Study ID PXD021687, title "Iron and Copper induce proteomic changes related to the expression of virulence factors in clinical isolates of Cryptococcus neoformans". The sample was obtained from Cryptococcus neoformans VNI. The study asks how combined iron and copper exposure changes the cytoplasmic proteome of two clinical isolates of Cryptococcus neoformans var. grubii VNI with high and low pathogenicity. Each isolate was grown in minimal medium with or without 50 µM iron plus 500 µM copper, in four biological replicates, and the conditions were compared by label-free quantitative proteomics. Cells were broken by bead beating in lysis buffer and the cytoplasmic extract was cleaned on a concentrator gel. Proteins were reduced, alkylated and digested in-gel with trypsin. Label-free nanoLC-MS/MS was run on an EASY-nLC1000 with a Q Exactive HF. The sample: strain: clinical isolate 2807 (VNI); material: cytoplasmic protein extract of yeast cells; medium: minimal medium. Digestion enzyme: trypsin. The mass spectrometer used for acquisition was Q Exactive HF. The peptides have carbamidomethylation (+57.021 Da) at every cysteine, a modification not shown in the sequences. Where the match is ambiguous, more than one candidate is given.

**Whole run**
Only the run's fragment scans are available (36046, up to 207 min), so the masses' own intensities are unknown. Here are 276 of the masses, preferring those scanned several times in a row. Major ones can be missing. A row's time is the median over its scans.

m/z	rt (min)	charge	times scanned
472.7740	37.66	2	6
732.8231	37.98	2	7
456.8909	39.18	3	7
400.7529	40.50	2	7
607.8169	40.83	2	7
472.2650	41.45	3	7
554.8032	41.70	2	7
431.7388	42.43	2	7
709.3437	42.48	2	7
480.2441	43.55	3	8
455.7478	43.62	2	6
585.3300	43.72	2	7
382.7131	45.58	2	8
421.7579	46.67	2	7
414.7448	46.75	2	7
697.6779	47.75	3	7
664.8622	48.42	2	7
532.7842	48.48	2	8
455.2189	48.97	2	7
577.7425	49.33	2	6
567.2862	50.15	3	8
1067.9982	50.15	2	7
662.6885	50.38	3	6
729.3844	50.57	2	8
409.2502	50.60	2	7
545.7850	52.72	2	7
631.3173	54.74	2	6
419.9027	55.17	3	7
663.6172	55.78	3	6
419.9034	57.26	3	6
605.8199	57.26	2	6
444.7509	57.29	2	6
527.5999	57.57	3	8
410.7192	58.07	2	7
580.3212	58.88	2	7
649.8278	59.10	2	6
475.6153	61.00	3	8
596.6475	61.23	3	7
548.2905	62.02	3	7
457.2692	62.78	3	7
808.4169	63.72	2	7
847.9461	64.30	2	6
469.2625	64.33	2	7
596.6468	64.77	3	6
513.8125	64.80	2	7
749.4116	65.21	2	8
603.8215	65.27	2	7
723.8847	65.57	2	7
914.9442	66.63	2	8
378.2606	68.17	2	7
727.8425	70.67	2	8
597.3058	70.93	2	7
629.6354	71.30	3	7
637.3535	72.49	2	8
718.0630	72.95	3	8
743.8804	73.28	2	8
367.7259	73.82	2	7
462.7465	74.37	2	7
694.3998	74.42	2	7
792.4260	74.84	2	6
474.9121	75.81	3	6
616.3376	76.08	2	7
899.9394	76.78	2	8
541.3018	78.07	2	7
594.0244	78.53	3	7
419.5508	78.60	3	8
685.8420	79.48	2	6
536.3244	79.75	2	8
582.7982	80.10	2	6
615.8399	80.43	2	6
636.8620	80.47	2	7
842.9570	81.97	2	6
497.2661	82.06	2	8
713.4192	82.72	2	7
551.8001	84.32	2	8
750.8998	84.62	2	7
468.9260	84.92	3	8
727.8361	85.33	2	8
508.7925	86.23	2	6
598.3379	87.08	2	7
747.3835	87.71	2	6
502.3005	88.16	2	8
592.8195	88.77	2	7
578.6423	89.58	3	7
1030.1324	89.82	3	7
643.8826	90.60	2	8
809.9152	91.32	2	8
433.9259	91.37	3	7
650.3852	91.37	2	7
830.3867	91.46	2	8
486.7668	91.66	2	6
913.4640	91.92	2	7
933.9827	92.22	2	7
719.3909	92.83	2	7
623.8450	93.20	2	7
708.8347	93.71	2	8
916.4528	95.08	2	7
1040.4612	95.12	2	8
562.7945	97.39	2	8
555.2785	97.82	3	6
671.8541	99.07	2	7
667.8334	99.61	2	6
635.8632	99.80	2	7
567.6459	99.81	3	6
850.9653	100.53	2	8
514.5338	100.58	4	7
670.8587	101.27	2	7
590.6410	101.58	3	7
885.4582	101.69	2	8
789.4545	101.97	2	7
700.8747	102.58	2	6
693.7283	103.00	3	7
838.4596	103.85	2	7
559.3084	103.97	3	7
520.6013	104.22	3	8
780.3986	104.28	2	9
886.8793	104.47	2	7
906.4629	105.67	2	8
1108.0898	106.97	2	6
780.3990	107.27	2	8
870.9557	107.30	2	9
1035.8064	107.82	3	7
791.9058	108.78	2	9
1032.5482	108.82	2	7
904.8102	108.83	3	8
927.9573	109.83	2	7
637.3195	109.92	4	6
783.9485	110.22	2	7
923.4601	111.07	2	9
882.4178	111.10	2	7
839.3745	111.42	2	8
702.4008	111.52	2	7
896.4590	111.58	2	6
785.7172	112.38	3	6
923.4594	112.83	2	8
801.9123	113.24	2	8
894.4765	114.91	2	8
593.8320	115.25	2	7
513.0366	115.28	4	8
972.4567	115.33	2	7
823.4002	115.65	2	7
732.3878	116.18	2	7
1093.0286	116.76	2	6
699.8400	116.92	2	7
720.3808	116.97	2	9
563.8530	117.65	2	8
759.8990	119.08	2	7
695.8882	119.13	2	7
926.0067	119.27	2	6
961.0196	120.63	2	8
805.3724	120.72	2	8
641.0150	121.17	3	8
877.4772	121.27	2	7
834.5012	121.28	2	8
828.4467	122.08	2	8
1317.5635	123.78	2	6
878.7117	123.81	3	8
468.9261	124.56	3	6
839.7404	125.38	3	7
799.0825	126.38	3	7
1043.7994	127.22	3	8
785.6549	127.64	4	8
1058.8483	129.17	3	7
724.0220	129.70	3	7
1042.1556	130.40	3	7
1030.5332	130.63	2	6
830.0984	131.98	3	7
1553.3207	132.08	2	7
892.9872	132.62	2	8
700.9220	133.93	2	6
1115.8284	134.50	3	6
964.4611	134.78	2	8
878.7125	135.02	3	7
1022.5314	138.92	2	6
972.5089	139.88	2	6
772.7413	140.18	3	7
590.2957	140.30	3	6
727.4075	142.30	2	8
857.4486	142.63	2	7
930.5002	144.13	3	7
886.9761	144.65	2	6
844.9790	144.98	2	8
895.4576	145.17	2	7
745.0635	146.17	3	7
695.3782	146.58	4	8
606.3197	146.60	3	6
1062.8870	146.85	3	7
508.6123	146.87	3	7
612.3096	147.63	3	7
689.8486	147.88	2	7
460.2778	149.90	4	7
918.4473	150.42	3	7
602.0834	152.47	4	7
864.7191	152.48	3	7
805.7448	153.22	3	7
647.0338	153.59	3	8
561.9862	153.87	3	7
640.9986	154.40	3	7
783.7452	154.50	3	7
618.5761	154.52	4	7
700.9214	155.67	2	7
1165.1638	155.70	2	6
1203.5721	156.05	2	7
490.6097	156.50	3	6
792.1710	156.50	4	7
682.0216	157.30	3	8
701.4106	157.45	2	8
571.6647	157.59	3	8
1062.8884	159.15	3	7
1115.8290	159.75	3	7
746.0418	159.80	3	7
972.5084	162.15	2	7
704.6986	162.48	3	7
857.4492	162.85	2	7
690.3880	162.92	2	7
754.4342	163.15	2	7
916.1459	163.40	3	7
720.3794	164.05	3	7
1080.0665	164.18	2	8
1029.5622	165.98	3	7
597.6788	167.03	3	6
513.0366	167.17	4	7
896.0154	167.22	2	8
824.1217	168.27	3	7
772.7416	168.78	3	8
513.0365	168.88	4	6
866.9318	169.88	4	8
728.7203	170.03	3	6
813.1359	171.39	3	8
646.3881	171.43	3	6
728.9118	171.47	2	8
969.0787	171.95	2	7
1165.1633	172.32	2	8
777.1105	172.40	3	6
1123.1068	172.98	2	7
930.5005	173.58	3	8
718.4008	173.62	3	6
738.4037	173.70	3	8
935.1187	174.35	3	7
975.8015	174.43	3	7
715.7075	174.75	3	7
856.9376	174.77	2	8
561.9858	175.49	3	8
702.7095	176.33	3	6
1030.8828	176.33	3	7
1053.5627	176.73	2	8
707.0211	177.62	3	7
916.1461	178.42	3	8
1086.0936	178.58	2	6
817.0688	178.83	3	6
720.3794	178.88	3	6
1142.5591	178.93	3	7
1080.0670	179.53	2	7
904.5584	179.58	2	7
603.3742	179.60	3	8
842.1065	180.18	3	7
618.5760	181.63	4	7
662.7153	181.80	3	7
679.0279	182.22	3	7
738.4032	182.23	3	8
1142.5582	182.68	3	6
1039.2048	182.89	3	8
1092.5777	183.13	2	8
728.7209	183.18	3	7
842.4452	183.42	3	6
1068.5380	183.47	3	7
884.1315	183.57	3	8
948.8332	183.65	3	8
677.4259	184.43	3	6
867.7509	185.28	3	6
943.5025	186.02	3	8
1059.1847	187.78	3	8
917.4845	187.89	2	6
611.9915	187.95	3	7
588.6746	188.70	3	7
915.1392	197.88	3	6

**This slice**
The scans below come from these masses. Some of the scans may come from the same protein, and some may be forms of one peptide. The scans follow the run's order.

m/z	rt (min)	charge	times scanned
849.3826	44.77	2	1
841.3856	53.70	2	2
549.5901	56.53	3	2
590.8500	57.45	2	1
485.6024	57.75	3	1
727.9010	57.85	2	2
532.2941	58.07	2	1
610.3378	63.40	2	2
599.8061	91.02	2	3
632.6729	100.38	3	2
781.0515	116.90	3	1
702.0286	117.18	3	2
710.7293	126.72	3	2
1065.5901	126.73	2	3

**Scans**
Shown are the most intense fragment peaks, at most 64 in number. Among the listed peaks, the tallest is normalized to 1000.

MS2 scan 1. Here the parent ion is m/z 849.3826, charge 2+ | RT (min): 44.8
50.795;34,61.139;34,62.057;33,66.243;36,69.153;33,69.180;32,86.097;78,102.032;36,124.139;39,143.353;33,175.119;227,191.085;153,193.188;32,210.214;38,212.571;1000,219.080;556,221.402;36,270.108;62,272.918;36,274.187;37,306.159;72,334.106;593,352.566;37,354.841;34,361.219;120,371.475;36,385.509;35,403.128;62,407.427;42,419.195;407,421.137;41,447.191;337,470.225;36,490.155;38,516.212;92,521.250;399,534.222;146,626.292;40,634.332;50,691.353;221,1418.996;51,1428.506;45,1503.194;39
Identified fragments: 86.097 = imm. L/I, 175.119 = y1, 191.085 = a2, 219.080 = b2, 270.108 = b3-CH4SO, 274.187 = y2, 334.106 = b3, 361.219 = y3, 419.195 = a4, 447.191 = b4, 470.225 = b5-CH4SO, 516.212 = b5-H2O, 521.250 = y4, 534.222 = b5, 626.292 = y12^2+, 634.332 = y5, 691.353 = y6
First choice: M(ox)ADISSGNSQGICSVR [99%]
From: Coatomer subunit alpha (CNAG_03554, J9VR74)

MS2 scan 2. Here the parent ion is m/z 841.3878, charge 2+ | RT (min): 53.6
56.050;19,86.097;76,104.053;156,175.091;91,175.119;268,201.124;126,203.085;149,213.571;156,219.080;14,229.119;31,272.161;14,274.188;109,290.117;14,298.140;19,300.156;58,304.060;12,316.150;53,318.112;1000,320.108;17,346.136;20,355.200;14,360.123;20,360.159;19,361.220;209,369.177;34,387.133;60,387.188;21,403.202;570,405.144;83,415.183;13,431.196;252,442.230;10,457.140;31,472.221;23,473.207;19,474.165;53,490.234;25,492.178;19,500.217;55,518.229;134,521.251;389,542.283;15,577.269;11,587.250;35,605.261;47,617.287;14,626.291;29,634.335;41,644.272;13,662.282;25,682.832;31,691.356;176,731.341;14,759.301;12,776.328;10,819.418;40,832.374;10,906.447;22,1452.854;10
Compared with scan 1, this peptide measures about 15.99 Da lighter. Recurring here: that scan's y1, y2, y3, y4, y5, y6 and y12^2+. Shifted by that mass: that scan's b2 to 203.085, b3 to 318.112, b4 to 431.196, b5 to 518.229.
Identified fragments: 86.097 = imm. L/I, 104.053 = imm. M, 175.091 = a2, 175.119 = y1, 201.124 = int(IS), 203.085 = b2, 229.119 = int(DI), 274.188 = y2, 290.117 = a3, 298.140 = int(DIS-H2O), 300.156 = int(ADI), 316.150 = int(DIS), 318.112 = b3, 346.136 = int(SSGN), 361.220 = y3, 387.188 = int(ADIS), 403.202 = a4, 431.196 = b4, 490.234 = a5, 500.217 = b5-H2O, 518.229 = b5, 521.251 = y4, 577.269 = a6, 587.250 = b6-H2O, 605.261 = b6, 617.287 = y12-H2O^2+, 626.291 = y12^2+, 634.335 = y5, 644.272 = b7-H2O, 662.282 = b7, 682.832 = y13^2+, 691.356 = y6, 731.341 = y14-H2O^2+, 759.301 = b8-NH3, 776.328 = b8, 819.418 = y7, 832.374 = precursor-H2O^2+, 906.447 = y8
First choice: MADISSGNSQGICSVR [99%]
From: Coatomer subunit alpha (CNAG_03554, J9VR74)

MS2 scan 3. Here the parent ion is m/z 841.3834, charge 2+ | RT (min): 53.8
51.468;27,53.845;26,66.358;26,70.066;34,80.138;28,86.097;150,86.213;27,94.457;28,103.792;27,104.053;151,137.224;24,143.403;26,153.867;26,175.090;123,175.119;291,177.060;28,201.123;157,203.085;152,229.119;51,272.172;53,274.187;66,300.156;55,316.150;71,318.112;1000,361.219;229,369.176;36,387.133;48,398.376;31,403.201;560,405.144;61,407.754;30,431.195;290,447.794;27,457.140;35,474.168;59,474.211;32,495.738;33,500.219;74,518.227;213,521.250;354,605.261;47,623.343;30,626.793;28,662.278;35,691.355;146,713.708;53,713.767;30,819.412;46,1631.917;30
The same precursor as scan 2 and at about the same time. Shared peaks include that scan's b6, b7, y1, y2, y3, y4, y6 and y7.
Identified fragments: 86.097 = imm. L/I, 104.053 = imm. M, 175.090 = a2, 175.119 = y1, 201.123 = int(IS), 203.085 = b2, 229.119 = int(DI), 274.187 = y2, 300.156 = int(ADI), 316.150 = int(DIS), 318.112 = b3, 361.219 = y3, 403.201 = a4, 431.195 = b4, 500.219 = b5-H2O, 518.227 = b5, 521.250 = y4, 605.261 = b6, 662.278 = b7, 691.355 = y6, 819.412 = y7
First choice: MADISSGNSQGICSVR [99%]
From: Coatomer subunit alpha (CNAG_03554, J9VR74)

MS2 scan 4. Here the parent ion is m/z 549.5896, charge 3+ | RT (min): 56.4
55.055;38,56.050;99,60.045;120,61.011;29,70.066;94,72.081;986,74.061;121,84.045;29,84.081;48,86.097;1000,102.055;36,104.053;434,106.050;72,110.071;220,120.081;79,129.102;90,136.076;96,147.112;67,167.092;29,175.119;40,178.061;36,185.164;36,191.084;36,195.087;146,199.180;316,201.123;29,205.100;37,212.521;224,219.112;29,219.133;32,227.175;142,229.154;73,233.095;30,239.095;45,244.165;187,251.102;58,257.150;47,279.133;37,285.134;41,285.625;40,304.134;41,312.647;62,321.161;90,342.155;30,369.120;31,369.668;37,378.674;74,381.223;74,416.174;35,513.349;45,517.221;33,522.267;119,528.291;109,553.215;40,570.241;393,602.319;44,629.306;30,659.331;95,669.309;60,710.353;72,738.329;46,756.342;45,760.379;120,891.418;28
Identified fragments: 60.045 = imm. S, 70.066 = imm. P, 72.081 = imm. V, 74.061 = y1^2+, 84.081 = imm. K-NH3, 104.053 = imm. M, 110.071 = imm. H, 120.081 = imm. F, 129.102 = y1-H2O, 147.112 = y1, 167.092 = a2, 195.087 = b2, 205.100 = int(MT-CO), 233.095 = int(MT), 244.165 = y2, 285.134 = int(HF), 285.625 = b5^2+, 342.155 = b3, 369.668 = b7-H2O^2+, 378.674 = b7^2+, 381.223 = y3, 416.174 = int(MFH), 517.221 = int(TMFH), 528.291 = y4, 553.215 = b5-NH3, 570.241 = b5, 659.331 = y5, 669.309 = b6, 738.329 = b7-H2O, 756.342 = b7, 760.379 = y6, 891.418 = y7
First choice: GHFNNVSMTMFHPK [99%]
From: Coatomer subunit alpha (CNAG_03554, J9VR74)

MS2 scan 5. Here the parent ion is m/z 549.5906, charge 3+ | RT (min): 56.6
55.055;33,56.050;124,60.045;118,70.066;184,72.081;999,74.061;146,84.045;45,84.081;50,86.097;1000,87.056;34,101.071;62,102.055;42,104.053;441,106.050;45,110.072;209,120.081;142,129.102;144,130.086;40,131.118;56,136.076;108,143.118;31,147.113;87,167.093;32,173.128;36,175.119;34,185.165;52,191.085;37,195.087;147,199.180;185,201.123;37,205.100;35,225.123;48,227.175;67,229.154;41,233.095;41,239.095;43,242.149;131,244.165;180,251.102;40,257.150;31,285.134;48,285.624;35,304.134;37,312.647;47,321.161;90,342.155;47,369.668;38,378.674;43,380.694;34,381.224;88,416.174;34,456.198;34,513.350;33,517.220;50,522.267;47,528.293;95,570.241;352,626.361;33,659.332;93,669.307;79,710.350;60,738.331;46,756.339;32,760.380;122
Same precursor as scan 4 and at about the same time. The peaks in common include that scan's b7^2+, y1, y1^2+, y2, y3, y4, y5 and y6.
Identified fragments: 60.045 = imm. S, 70.066 = imm. P, 72.081 = imm. V, 74.061 = y1^2+, 84.081 = imm. K-NH3, 87.056 = imm. N, 104.053 = imm. M, 110.072 = imm. H, 120.081 = imm. F, 129.102 = y1-H2O, 130.086 = y1-NH3, 147.113 = y1, 167.093 = a2, 195.087 = b2, 205.100 = int(MT-CO), 233.095 = int(MT), 244.165 = y2, 285.134 = int(HF), 285.624 = b5^2+, 342.155 = b3, 369.668 = b7-H2O^2+, 378.674 = b7^2+, 380.694 = y6^2+, 381.224 = y3, 416.174 = int(MFH), 456.198 = b4, 517.220 = int(TMFH), 528.293 = y4, 570.241 = b5, 659.332 = y5, 669.307 = b6, 738.331 = b7-H2O, 756.339 = b7, 760.380 = y6
First choice: GHFNNVSMTMFHPK [99%]
From: Coatomer subunit alpha (CNAG_03554, J9VR74)

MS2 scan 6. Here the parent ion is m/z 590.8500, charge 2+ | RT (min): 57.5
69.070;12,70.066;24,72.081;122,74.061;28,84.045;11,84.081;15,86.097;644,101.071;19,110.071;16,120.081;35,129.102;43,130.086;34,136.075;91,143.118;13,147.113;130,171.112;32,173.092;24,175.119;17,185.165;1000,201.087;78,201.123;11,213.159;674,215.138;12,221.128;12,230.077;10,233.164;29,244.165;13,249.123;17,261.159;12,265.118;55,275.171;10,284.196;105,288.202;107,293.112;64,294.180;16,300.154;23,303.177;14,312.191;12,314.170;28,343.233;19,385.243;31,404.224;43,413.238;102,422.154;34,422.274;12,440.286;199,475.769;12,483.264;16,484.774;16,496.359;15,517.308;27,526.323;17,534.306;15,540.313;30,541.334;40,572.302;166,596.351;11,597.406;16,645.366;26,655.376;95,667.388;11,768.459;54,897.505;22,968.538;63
Identified fragments: 70.066 = imm. P, 72.081 = imm. V, 74.061 = imm. T, 84.045 = imm. E-H2O, 84.081 = imm. K-NH3, 86.097 = imm. L/I, 129.102 = y1-H2O, 130.086 = y1-NH3, 143.118 = int(VA-CO), 147.113 = y1, 171.112 = int(VA), 173.092 = int(AE-CO), 185.165 = a2, 201.087 = int(AE), 213.159 = b2, 284.196 = b3, 294.180 = int(PPV), 300.154 = int(VAE), 314.170 = int(AEI), 343.233 = y3, 385.243 = a4, 413.238 = b4, 422.274 = y4-H2O, 440.286 = y4, 475.769 = y9-H2O^2+, 484.774 = y9^2+, 526.323 = b5, 534.306 = y10^2+, 541.334 = y5, 655.376 = y6, 768.459 = y7, 897.505 = y8, 968.538 = y9
First choice: IVAEINTPPVK [99%]
From: Coatomer subunit alpha (CNAG_03554, J9VR74)

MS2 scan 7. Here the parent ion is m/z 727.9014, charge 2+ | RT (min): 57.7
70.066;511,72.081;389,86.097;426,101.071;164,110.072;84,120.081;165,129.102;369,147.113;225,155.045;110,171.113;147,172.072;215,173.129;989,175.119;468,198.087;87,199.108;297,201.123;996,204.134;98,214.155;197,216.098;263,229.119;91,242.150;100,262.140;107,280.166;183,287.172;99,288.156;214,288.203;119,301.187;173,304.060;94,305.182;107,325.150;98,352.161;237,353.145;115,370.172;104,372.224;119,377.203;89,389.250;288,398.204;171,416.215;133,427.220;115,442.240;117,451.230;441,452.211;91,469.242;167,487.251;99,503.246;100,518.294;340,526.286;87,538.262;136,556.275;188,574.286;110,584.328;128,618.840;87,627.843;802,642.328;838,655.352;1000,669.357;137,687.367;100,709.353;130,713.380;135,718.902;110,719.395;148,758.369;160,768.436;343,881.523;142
Identified fragments: 86.097 = imm. L/I, 101.071 = imm. Q, 110.072 = imm. H, 173.129 = a2, 175.119 = y1, 198.087 = int(SQ-H2O), 201.123 = b2, 216.098 = int(SQ), 288.156 = b3, 288.203 = y2, 372.224 = y3-NH3, 389.250 = y3, 398.204 = b4-H2O, 416.215 = b4, 503.246 = b5, 518.294 = y4, 556.275 = b6-H2O, 574.286 = b6, 584.328 = y10^2+, 618.840 = y11-H2O^2+, 627.843 = y11^2+, 655.352 = y5, 669.357 = b7-H2O, 687.367 = b7, 718.902 = precursor-H2O^2+, 719.395 = precursor-NH3^2+, 768.436 = y6, 881.523 = y7
First choice: SLSQSALIHETIR [99%]
From: Coatomer subunit alpha (CNAG_03554, J9VR74)

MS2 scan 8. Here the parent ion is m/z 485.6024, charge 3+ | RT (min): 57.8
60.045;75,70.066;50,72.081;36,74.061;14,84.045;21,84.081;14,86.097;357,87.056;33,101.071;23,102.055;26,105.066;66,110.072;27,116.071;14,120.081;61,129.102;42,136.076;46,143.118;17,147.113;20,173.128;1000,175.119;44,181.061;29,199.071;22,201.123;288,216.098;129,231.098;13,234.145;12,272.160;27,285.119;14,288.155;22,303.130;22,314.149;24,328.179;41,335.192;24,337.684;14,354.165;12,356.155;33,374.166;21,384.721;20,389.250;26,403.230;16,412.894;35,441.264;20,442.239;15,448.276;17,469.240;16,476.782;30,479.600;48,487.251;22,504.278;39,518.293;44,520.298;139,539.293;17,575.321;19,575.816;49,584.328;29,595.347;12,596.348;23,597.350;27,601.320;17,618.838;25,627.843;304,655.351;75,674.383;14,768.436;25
The same neutral mass as scan 7, in a different charge state and at about the same time. Shared peaks include that scan's b3, y1, y3, y4, y5, y6, y10^2+ and y11^2+.
Identified fragments: 60.045 = a1, 74.061 = imm. T, 84.045 = imm. E-H2O, 86.097 = imm. L/I, 101.071 = imm. Q, 102.055 = imm. E, 110.072 = imm. H, 173.128 = a2, 175.119 = y1, 201.123 = b2, 216.098 = int(SQ), 231.098 = int(ET), 272.160 = int(SAL), 285.119 = int(SQS-H2O), 288.155 = b3, 303.130 = int(SQS), 328.179 = y5^2+, 374.166 = int(SQSA), 384.721 = y6^2+, 389.250 = y3, 441.264 = y7^2+, 476.782 = y8^2+, 479.600 = precursor-H2O^3+, 518.293 = y4, 520.298 = y9^2+, 575.321 = y10-H2O^2+, 575.816 = y10-NH3^2+, 584.328 = y10^2+, 618.838 = y11-H2O^2+, 627.843 = y11^2+, 655.351 = y5, 768.436 = y6
First choice: SLSQSALIHETIR [99%]
From: Coatomer subunit alpha (CNAG_03554, J9VR74)

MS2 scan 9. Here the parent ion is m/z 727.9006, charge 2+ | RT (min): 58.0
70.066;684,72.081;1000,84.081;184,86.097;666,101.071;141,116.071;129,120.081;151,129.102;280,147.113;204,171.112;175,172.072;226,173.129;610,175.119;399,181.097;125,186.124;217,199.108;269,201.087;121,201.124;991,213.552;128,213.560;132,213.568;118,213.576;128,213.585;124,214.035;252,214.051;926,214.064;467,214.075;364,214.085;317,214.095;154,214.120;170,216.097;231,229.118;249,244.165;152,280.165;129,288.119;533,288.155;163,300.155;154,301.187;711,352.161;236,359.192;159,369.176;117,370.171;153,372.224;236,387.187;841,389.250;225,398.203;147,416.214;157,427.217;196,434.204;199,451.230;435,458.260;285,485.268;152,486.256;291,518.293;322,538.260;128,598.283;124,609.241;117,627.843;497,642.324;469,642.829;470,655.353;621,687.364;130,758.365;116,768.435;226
Same neutral mass as scan 8, in a different charge state and at about the same time. Shared peaks include scan 8's b2, b3, y1, y3, y4, y5, y6 and y11^2+.
Identified fragments: 86.097 = imm. L/I, 101.071 = imm. Q, 173.129 = a2, 175.119 = y1, 201.124 = b2, 288.155 = b3, 372.224 = y3-NH3, 389.250 = y3, 398.203 = b4-H2O, 416.214 = b4, 518.293 = y4, 627.843 = y11^2+, 655.353 = y5, 687.364 = b7, 768.435 = y6
First choice: SLSQSALIHETIR [99%]
From: Coatomer subunit alpha (CNAG_03554, J9VR74)

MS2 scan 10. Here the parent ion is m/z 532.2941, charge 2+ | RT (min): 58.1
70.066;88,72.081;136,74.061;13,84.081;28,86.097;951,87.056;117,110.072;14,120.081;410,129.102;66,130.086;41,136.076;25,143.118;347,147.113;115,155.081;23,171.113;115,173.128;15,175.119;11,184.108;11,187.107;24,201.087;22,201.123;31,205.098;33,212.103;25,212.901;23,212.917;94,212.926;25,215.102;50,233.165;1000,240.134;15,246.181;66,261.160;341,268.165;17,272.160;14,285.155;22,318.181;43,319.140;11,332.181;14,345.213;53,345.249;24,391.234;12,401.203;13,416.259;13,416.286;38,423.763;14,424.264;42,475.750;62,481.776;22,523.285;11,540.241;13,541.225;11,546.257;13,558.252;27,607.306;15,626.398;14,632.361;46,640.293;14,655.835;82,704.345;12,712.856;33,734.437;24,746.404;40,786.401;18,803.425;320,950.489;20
Identified fragments: 72.081 = imm. V, 74.061 = imm. T, 84.081 = imm. K-NH3, 86.097 = imm. L/I, 87.056 = imm. N, 120.081 = imm. F, 129.102 = y1-H2O, 130.086 = y1-NH3, 143.118 = int(AV-CO), 147.113 = y1, 171.113 = int(AV), 205.098 = int(FG), 233.165 = a2, 246.181 = y2, 261.160 = b2, 318.181 = b3, 319.140 = int(FGN), 345.249 = y3, 416.286 = y4, 475.750 = y9^2+, 523.285 = precursor-H2O^2+, 632.361 = y6, 746.404 = y7, 786.401 = y8-NH3, 803.425 = y8, 950.489 = y9
First choice: LFGNTDAVVK [99%]
From: Coatomer subunit alpha (CNAG_03554, J9VR74)

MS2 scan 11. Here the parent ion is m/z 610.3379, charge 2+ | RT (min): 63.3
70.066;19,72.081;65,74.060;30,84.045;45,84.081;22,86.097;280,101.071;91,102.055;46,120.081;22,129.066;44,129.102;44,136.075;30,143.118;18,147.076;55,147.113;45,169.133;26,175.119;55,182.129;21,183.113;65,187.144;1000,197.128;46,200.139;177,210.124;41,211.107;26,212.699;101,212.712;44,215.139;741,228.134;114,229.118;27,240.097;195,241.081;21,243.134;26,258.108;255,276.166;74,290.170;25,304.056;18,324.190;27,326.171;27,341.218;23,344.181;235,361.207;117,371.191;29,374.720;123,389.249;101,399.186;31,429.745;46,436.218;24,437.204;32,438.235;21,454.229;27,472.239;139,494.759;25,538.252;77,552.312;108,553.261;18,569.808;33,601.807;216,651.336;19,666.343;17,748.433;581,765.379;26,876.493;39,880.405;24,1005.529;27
Identified fragments: 70.066 = imm. P, 72.081 = imm. V, 74.060 = a1, 84.045 = imm. E-H2O, 86.097 = imm. L/I, 101.071 = imm. Q, 102.055 = imm. E, 136.075 = imm. Y, 175.119 = y1, 187.144 = a2, 197.128 = b2-H2O, 215.139 = b2, 240.097 = int(EQ-H2O), 243.134 = int(LE), 258.108 = int(EQ), 276.166 = y2, 326.171 = b3-H2O, 344.181 = b3, 371.191 = int(LEQ), 374.720 = y6^2+, 389.249 = y3, 429.745 = y7-H2O^2+, 454.229 = b4-H2O, 472.239 = b4, 494.759 = y8-NH3^2+, 552.312 = y4, 651.336 = b6-NH3, 748.433 = y6, 876.493 = y7, 1005.529 = y8
First choice: TLEQPVYLTR [99%]
From: Coatomer subunit alpha (CNAG_03554, J9VR74)

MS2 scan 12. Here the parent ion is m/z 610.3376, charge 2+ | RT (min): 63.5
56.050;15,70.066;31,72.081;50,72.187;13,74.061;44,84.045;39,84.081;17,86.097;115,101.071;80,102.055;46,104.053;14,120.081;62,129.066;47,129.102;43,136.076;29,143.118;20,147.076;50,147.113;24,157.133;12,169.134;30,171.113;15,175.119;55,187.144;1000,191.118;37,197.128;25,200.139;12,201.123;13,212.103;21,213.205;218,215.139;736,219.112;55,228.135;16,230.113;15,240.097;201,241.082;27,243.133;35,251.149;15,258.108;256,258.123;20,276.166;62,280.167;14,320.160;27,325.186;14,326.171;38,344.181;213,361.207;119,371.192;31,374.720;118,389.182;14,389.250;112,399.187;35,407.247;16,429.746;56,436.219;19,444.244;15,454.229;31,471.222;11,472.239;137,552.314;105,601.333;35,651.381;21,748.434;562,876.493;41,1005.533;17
The same precursor as scan 11 and at about the same time. Shared peaks include scan 11's y1, y2, y3, y4, y6, y6^2+, y7 and y8.
Identified fragments: 70.066 = imm. P, 72.081 = imm. V, 74.061 = a1, 84.045 = imm. E-H2O, 86.097 = imm. L/I, 101.071 = imm. Q, 102.055 = imm. E, 136.076 = imm. Y, 175.119 = y1, 187.144 = a2, 197.128 = b2-H2O, 215.139 = b2, 230.113 = int(EQ-CO), 240.097 = int(EQ-H2O), 243.133 = int(LE), 258.108 = int(EQ), 276.166 = y2, 325.186 = int(QPV), 326.171 = b3-H2O, 344.181 = b3, 371.192 = int(LEQ), 374.720 = y6^2+, 389.250 = y3, 429.746 = y7-H2O^2+, 444.244 = a4, 454.229 = b4-H2O, 472.239 = b4, 552.314 = y4, 601.333 = precursor-H2O^2+, 651.381 = y5, 748.434 = y6, 876.493 = y7, 1005.533 = y8
First choice: TLEQPVYLTR [99%]
From: Coatomer subunit alpha (CNAG_03554, J9VR74)

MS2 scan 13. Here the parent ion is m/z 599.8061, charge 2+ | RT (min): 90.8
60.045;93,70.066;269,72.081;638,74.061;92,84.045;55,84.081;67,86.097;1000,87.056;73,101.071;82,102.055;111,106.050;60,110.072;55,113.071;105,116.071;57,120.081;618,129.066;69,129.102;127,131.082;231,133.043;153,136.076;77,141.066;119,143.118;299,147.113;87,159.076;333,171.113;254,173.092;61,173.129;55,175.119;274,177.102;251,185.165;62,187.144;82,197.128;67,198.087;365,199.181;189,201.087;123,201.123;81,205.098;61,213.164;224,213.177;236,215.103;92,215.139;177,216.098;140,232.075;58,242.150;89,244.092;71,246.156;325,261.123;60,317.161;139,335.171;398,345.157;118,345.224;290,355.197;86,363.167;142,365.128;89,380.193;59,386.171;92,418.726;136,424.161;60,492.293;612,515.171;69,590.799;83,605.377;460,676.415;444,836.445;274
Identified fragments: 72.081 = imm. V, 74.061 = imm. T, 86.097 = imm. L/I, 120.081 = imm. F, 131.082 = a2, 133.043 = imm. C(cam), 141.066 = b2-H2O, 143.118 = int(VA-CO), 159.076 = b2, 171.113 = int(VA), 175.119 = y1, 177.102 = int(GF-CO), 198.087 = b3-H2O, 205.098 = int(GF), 216.098 = b3, 232.075 = int(CA), 246.156 = y2, 335.171 = a4, 345.157 = b4-H2O, 345.224 = y3, 363.167 = b4, 365.128 = int(GFC), 418.726 = y7^2+, 492.293 = y4, 590.799 = precursor-H2O^2+, 605.377 = y5, 676.415 = y6, 836.445 = y7
First choice: GTGFCALFVAR [99%]
From: Coatomer subunit alpha (CNAG_03554, J9VR74)

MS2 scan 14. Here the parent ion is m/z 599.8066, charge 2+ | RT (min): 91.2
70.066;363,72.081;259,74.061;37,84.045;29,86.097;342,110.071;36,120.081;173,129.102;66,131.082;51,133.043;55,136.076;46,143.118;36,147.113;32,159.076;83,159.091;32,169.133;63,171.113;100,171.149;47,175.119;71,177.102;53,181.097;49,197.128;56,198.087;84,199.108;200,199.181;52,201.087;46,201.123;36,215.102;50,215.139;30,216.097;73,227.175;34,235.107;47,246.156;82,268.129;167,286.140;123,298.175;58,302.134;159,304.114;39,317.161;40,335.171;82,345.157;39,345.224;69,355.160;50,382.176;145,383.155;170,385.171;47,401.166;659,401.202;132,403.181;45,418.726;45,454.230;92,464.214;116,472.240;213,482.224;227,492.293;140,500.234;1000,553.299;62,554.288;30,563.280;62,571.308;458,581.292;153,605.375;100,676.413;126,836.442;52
Same precursor as scan 13 and at about the same time. Recurring here: scan 13's y1, y2, y3, y4, y5, y6, y7 and y7^2+.
Identified fragments: 72.081 = imm. V, 74.061 = imm. T, 86.097 = imm. L/I, 120.081 = imm. F, 131.082 = a2, 133.043 = imm. C(cam), 159.076 = b2, 175.119 = y1, 198.087 = b3-H2O, 216.097 = b3, 246.156 = y2, 345.157 = b4-H2O, 345.224 = y3, 418.726 = y7^2+, 492.293 = y4, 605.375 = y5, 676.413 = y6, 836.442 = y7
First choice: GTGFCALFVAR [99%]
From: Coatomer subunit alpha (CNAG_03554, J9VR74)

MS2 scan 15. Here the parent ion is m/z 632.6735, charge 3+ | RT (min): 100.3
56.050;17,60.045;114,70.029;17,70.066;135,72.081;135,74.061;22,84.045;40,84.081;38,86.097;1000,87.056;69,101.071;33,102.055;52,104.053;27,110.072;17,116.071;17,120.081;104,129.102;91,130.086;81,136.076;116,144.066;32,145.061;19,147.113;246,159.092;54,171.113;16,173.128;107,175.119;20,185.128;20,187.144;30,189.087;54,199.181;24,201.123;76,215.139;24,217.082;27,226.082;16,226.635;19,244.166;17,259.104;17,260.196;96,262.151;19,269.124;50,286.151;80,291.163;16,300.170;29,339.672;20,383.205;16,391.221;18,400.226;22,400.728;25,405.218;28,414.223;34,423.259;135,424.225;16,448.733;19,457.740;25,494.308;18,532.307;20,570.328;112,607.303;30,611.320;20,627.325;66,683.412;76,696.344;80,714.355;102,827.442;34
Identified fragments: 60.045 = imm. S, 70.066 = imm. P, 74.061 = y1^2+, 84.045 = imm. E-H2O, 84.081 = imm. K-NH3, 86.097 = imm. L/I, 87.056 = imm. N, 101.071 = imm. Q, 102.055 = a1, 120.081 = imm. F, 129.102 = y1-H2O, 130.086 = y1-NH3, 136.076 = imm. Y, 145.061 = int(SG), 147.113 = y1, 173.128 = int(SL-CO), 201.123 = int(SL), 259.104 = int(SGN), 260.196 = y2, 269.124 = b2-NH3, 286.151 = b2, 383.205 = b3, 405.218 = b7-H2O^2+, 414.223 = b7^2+, 423.259 = y3, 424.225 = int(LFY), 448.733 = b8-H2O^2+, 457.740 = b8^2+, 570.328 = y4, 607.303 = b11^2+, 627.325 = b5, 683.412 = y5, 696.344 = b6-H2O, 714.355 = b6, 827.442 = b7
First choice: ERPPFSLSGNQLFYIK [99%]
From: Coatomer subunit alpha (CNAG_03554, J9VR74)

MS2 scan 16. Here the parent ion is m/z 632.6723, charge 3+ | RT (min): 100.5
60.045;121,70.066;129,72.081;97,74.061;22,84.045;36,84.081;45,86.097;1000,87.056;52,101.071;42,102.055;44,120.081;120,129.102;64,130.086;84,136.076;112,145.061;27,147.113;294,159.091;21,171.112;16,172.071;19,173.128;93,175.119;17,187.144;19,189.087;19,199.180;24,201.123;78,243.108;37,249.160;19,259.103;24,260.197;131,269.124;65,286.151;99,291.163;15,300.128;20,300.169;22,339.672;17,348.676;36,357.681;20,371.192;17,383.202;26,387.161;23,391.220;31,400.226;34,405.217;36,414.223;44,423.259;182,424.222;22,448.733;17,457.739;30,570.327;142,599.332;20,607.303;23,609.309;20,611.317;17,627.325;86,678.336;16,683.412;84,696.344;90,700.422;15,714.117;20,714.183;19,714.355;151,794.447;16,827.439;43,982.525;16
The same precursor as scan 15 and at about the same time. The peaks in common include scan 15's b8^2+, b11^2+, y1, y1^2+, y2, y3, y4 and y5.
Identified fragments: 60.045 = imm. S, 70.066 = imm. P, 74.061 = y1^2+, 84.045 = imm. E-H2O, 84.081 = imm. K-NH3, 86.097 = imm. L/I, 87.056 = imm. N, 101.071 = imm. Q, 102.055 = a1, 120.081 = imm. F, 129.102 = y1-H2O, 130.086 = y1-NH3, 136.076 = imm. Y, 145.061 = int(SG), 147.113 = y1, 172.071 = int(GN), 173.128 = int(SL-CO), 201.123 = int(SL), 243.108 = int(NQ), 259.103 = int(SGN), 260.197 = y2, 269.124 = b2-NH3, 286.151 = b2, 300.128 = int(GNQ), 348.676 = b6-H2O^2+, 357.681 = b6^2+, 383.202 = b3, 387.161 = int(SGNQ), 405.217 = b7-H2O^2+, 414.223 = b7^2+, 423.259 = y3, 424.222 = int(LFY), 448.733 = b8-H2O^2+, 457.739 = b8^2+, 570.327 = y4, 599.332 = a5, 607.303 = b11^2+, 609.309 = b5-H2O, 627.325 = b5, 683.412 = y5, 696.344 = b6-H2O, 714.355 = b6, 794.447 = y6-NH3, 827.439 = b7, 982.525 = y8
First choice: ERPPFSLSGNQLFYIK [99%]
From: Coatomer subunit alpha (CNAG_03554, J9VR74)

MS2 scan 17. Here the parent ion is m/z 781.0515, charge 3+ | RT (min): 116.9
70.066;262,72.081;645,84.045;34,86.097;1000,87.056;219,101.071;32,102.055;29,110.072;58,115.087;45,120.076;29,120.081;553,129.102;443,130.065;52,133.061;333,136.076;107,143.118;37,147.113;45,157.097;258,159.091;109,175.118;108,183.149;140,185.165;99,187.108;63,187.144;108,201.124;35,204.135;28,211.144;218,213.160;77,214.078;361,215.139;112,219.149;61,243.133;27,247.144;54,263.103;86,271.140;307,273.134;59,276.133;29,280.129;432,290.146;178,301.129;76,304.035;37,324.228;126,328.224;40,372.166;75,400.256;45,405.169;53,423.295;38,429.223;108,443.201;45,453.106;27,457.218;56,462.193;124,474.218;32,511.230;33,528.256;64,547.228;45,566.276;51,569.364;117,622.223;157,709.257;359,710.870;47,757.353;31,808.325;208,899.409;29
Identified fragments: 70.066 = imm. P, 72.081 = imm. V, 86.097 = imm. L/I, 87.056 = imm. N, 110.072 = imm. H, 120.081 = imm. F, 129.102 = a2, 157.097 = b2, 159.091 = imm. W, 175.118 = y1, 183.149 = int(LP-CO), 185.165 = int(IV-CO), 187.108 = int(VS), 187.144 = int(TL-CO), 211.144 = int(LP), 213.160 = int(IV), 215.139 = int(TL), 271.140 = b3, 273.134 = int(NW-CO), 290.146 = y2, 301.129 = int(NW), 324.228 = int(LPL), 372.166 = int(NWA), 405.169 = y3, 423.295 = int(PLIV), 429.223 = a4, 443.201 = int(ASFH), 457.218 = b4, 462.193 = y4, 511.230 = b5-NH3, 528.256 = b5, 566.276 = y10^2+, 622.223 = y5, 709.257 = y6, 710.870 = b13^2+, 808.325 = y7, 899.409 = b8
First choice: GVNWASFHPTLPLIVSCGDDR [99%]
From: Coatomer subunit alpha (CNAG_03554, J9VR74)

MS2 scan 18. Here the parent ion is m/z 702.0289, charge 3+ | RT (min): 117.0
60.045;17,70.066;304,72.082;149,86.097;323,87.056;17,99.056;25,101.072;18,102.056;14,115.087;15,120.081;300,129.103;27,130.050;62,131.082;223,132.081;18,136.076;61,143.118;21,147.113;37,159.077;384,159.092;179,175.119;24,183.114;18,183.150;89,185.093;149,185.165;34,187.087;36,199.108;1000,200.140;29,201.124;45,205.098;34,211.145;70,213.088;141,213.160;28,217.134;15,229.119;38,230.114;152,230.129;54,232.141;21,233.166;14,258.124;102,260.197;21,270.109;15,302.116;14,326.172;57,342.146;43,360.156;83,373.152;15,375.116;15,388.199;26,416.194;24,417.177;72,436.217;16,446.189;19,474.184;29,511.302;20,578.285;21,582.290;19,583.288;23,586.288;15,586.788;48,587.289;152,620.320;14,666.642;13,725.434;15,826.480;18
Identified fragments: 60.045 = a1, 72.082 = imm. V, 86.097 = imm. L/I, 87.056 = imm. N, 129.103 = y1-H2O, 131.082 = a2, 136.076 = imm. Y, 147.113 = y1, 159.077 = b2, 159.092 = imm. W, 230.114 = b3, 260.197 = y2, 373.152 = int(AWD), 375.116 = int(DDSG), 388.199 = a4, 416.194 = b4, 511.302 = y4, 725.434 = y6, 826.480 = y7
First choice: SAAWDDSGVLIYTTLNHIK [90%]
From: Coatomer subunit alpha (CNAG_03554, J9VR74)

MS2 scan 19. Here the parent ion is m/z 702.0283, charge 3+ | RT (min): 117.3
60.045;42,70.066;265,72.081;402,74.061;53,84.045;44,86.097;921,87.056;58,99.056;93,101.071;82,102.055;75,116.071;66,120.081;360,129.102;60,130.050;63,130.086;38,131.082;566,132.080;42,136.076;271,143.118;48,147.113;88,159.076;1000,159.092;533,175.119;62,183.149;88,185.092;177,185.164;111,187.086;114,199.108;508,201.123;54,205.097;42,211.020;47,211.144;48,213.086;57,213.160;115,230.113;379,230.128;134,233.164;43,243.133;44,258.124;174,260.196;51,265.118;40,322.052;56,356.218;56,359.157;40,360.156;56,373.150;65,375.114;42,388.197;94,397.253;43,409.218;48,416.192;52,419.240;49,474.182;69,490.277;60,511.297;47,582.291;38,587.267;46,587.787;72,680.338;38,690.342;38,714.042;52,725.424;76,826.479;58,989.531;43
Same precursor as scan 18 and at about the same time. Shared peaks include that scan's b2, b3, b4, y1, y2, y4, y6 and y7.
Identified fragments: 60.045 = a1, 72.081 = imm. V, 74.061 = y1^2+, 86.097 = imm. L/I, 87.056 = imm. N, 129.102 = y1-H2O, 130.086 = y1-NH3, 131.082 = a2, 136.076 = imm. Y, 147.113 = y1, 159.076 = b2, 159.092 = imm. W, 185.164 = int(VL-CO), 213.160 = int(VL), 230.113 = b3, 230.128 = int(AW-CO), 258.124 = int(AW), 260.196 = y2, 265.118 = int(YT), 359.157 = int(DSGV), 373.150 = int(AWD), 375.114 = int(DDSG), 388.197 = a4, 397.253 = y3, 416.192 = b4, 511.297 = y4, 725.424 = y6, 826.479 = y7, 989.531 = y8
First choice: SAAWDDSGVLIYTTLNHIK [99%]
From: Coatomer subunit alpha (CNAG_03554, J9VR74)

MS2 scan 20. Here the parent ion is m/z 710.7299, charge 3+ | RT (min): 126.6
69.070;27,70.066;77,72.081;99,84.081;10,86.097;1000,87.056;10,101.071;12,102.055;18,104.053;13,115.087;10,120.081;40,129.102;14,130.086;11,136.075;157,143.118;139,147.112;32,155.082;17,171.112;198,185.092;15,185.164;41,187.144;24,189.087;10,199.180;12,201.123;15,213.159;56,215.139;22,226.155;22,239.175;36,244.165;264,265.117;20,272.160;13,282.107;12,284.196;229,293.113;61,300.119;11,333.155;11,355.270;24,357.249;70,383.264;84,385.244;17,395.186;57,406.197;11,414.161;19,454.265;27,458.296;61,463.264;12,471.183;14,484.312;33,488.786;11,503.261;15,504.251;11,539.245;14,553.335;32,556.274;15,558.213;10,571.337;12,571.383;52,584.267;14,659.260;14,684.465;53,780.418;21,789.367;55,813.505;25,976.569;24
Identified fragments: 70.066 = imm. P, 72.081 = imm. V, 84.081 = imm. K-NH3, 86.097 = imm. L/I, 87.056 = imm. N, 102.055 = imm. E, 129.102 = y1-H2O, 130.086 = y1-NH3, 136.075 = imm. Y, 143.118 = a2, 147.112 = y1, 171.112 = b2, 185.092 = int(SP), 185.164 = int(VI-CO), 187.144 = int(IT-CO), 189.087 = int(TS), 201.123 = int(VT), 213.159 = int(VI), 215.139 = int(IT), 226.155 = y2-H2O, 244.165 = y2, 265.117 = int(YE-CO), 282.107 = int(PSD-H2O), 284.196 = b3, 293.113 = int(YE), 300.119 = int(PSD), 355.270 = a4, 357.249 = y3, 383.264 = b4, 406.197 = int(IYE), 414.161 = int(PSDN), 458.296 = y4, 471.183 = int(PSDNG), 484.312 = b5, 488.786 = y8^2+, 553.335 = b6-H2O, 571.383 = y5, 584.267 = int(PSDNGI), 684.465 = y6, 780.418 = y14^2+, 813.505 = y7, 976.569 = y8
First choice: AVIVTSPSDNGIYELITLPK [99%]
From: Coatomer subunit alpha (CNAG_03554, J9VR74)

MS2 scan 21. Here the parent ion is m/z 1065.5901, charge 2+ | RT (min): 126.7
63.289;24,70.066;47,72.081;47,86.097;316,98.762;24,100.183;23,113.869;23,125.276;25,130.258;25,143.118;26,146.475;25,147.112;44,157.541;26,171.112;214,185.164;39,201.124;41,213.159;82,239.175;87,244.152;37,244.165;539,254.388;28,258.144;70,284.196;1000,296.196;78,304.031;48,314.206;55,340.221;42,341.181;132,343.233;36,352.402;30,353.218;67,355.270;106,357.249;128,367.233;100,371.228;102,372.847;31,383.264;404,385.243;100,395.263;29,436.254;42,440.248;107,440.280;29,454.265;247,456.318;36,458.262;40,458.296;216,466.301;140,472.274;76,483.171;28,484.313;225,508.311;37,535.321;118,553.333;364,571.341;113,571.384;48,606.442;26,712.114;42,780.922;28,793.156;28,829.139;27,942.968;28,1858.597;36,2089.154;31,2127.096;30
Same neutral mass as scan 20, at another charge and at about the same time. Shared peaks include that scan's b3, b4, b5, y1, y2, y3, y4 and y5.
Identified fragments: 70.066 = imm. P, 72.081 = imm. V, 86.097 = imm. L/I, 143.118 = a2, 147.112 = y1, 171.112 = b2, 185.164 = int(VI-CO), 201.124 = int(VT), 213.159 = int(VI), 244.165 = y2, 284.196 = b3, 296.196 = int(IVT-H2O), 314.206 = int(IVT), 340.221 = y3-NH3, 355.270 = a4, 357.249 = y3, 383.264 = b4, 456.318 = a5, 458.296 = y4, 466.301 = b5-H2O, 484.313 = b5, 553.333 = b6-H2O, 571.341 = b6, 571.384 = y5
First choice: AVIVTSPSDNGIYELITLPK [99%]
From: Coatomer subunit alpha (CNAG_03554, J9VR74)

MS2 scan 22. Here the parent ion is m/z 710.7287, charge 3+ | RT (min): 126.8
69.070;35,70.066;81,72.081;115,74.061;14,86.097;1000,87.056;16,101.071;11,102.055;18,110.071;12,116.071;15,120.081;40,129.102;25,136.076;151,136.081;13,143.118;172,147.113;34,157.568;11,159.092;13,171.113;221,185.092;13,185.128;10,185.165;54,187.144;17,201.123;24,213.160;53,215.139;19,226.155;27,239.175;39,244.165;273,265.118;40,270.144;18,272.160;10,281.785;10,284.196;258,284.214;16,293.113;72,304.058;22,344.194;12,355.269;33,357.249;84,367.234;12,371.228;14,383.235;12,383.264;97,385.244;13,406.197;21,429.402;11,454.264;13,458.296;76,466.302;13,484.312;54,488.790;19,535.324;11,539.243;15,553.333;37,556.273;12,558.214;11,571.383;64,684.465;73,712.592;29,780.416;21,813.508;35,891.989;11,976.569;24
The same neutral mass as scan 21, in a different charge state and at about the same time. The peaks in common include scan 21's b3, b4, b5, y1, y2, y3, y4 and y5.
Identified fragments: 70.066 = imm. P, 72.081 = imm. V, 74.061 = y1^2+, 86.097 = imm. L/I, 87.056 = imm. N, 102.055 = imm. E, 129.102 = y1-H2O, 136.076 = imm. Y, 143.118 = a2, 147.113 = y1, 171.113 = b2, 185.092 = int(SP), 185.165 = int(VI-CO), 187.144 = int(IT-CO), 201.123 = int(VT), 213.160 = int(VI), 215.139 = int(IT), 226.155 = y2-H2O, 244.165 = y2, 265.118 = int(YE-CO), 284.196 = b3, 293.113 = int(YE), 355.269 = a4, 357.249 = y3, 383.264 = b4, 406.197 = int(IYE), 458.296 = y4, 466.302 = b5-H2O, 484.312 = b5, 488.790 = y8^2+, 553.333 = b6-H2O, 571.383 = y5, 684.465 = y6, 780.416 = y14^2+, 813.508 = y7, 976.569 = y8
First choice: AVIVTSPSDNGIYELITLPK [99%]
From: Coatomer subunit alpha (CNAG_03554, J9VR74)

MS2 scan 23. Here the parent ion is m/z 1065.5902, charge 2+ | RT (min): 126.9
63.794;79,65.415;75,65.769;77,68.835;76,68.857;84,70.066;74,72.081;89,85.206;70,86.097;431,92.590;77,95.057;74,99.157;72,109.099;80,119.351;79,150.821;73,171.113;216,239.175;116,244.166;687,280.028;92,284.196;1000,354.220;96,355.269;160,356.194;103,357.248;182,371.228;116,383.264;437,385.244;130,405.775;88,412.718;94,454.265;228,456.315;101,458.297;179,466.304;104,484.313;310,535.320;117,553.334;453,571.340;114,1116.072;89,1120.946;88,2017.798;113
The same precursor as scan 21 and at about the same time. Shared peaks include scan 21's b2, b3, b4, b5, b6, y2, y3 and y4.
Identified fragments: 70.066 = imm. P, 72.081 = imm. V, 86.097 = imm. L/I, 171.113 = b2, 244.166 = y2, 284.196 = b3, 355.269 = a4, 357.248 = y3, 383.264 = b4, 456.315 = a5, 458.297 = y4, 466.304 = b5-H2O, 484.313 = b5, 553.334 = b6-H2O, 571.340 = b6
First choice: AVIVTSPSDNGIYELITLPK [90%]
From: Coatomer subunit alpha (CNAG_03554, J9VR74)

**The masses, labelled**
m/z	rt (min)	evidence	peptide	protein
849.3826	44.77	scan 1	M(ox)ADISSGNSQGICSVR	Coatomer subunit alpha (J9VR74)
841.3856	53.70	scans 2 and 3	MADISSGNSQGICSVR	Coatomer subunit alpha (J9VR74)
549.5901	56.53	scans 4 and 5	GHFNNVSMTMFHPK	Coatomer subunit alpha (J9VR74)
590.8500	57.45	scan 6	IVAEINTPPVK	Coatomer subunit alpha (J9VR74)
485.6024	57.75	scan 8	SLSQSALIHETIR	Coatomer subunit alpha (J9VR74)
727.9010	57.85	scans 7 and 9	SLSQSALIHETIR	Coatomer subunit alpha (J9VR74)
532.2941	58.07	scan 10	LFGNTDAVVK	Coatomer subunit alpha (J9VR74)
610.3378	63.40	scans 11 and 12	TLEQPVYLTR	Coatomer subunit alpha (J9VR74)
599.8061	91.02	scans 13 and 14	GTGFCALFVAR	Coatomer subunit alpha (J9VR74)
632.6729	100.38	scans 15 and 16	ERPPFSLSGNQLFYIK	Coatomer subunit alpha (J9VR74)
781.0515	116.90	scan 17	GVNWASFHPTLPLIVSCGDDR	Coatomer subunit alpha (J9VR74)
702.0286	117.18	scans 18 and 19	SAAWDDSGVLIYTTLNHIK	Coatomer subunit alpha (J9VR74)
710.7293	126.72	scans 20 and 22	AVIVTSPSDNGIYELITLPK	Coatomer subunit alpha (J9VR74)
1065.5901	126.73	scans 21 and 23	AVIVTSPSDNGIYELITLPK	Coatomer subunit alpha (J9VR74)

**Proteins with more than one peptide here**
- Scans 1, 2, 3, 4, 5, 6, 7, 8, 9, 10, 11, 12, 13, 14, 15, 16, 17, 18, 19, 20, 21, 22 and 23: 11 peptides of Coatomer subunit alpha (CNAG_03554, J9VR74). These scans cover residues 196-205, 214-234, 254-267, 329-344, 350-365, 385-404, 423-433, 494-504, 529-541, 544-562 and 575-584 of its 1222 residues.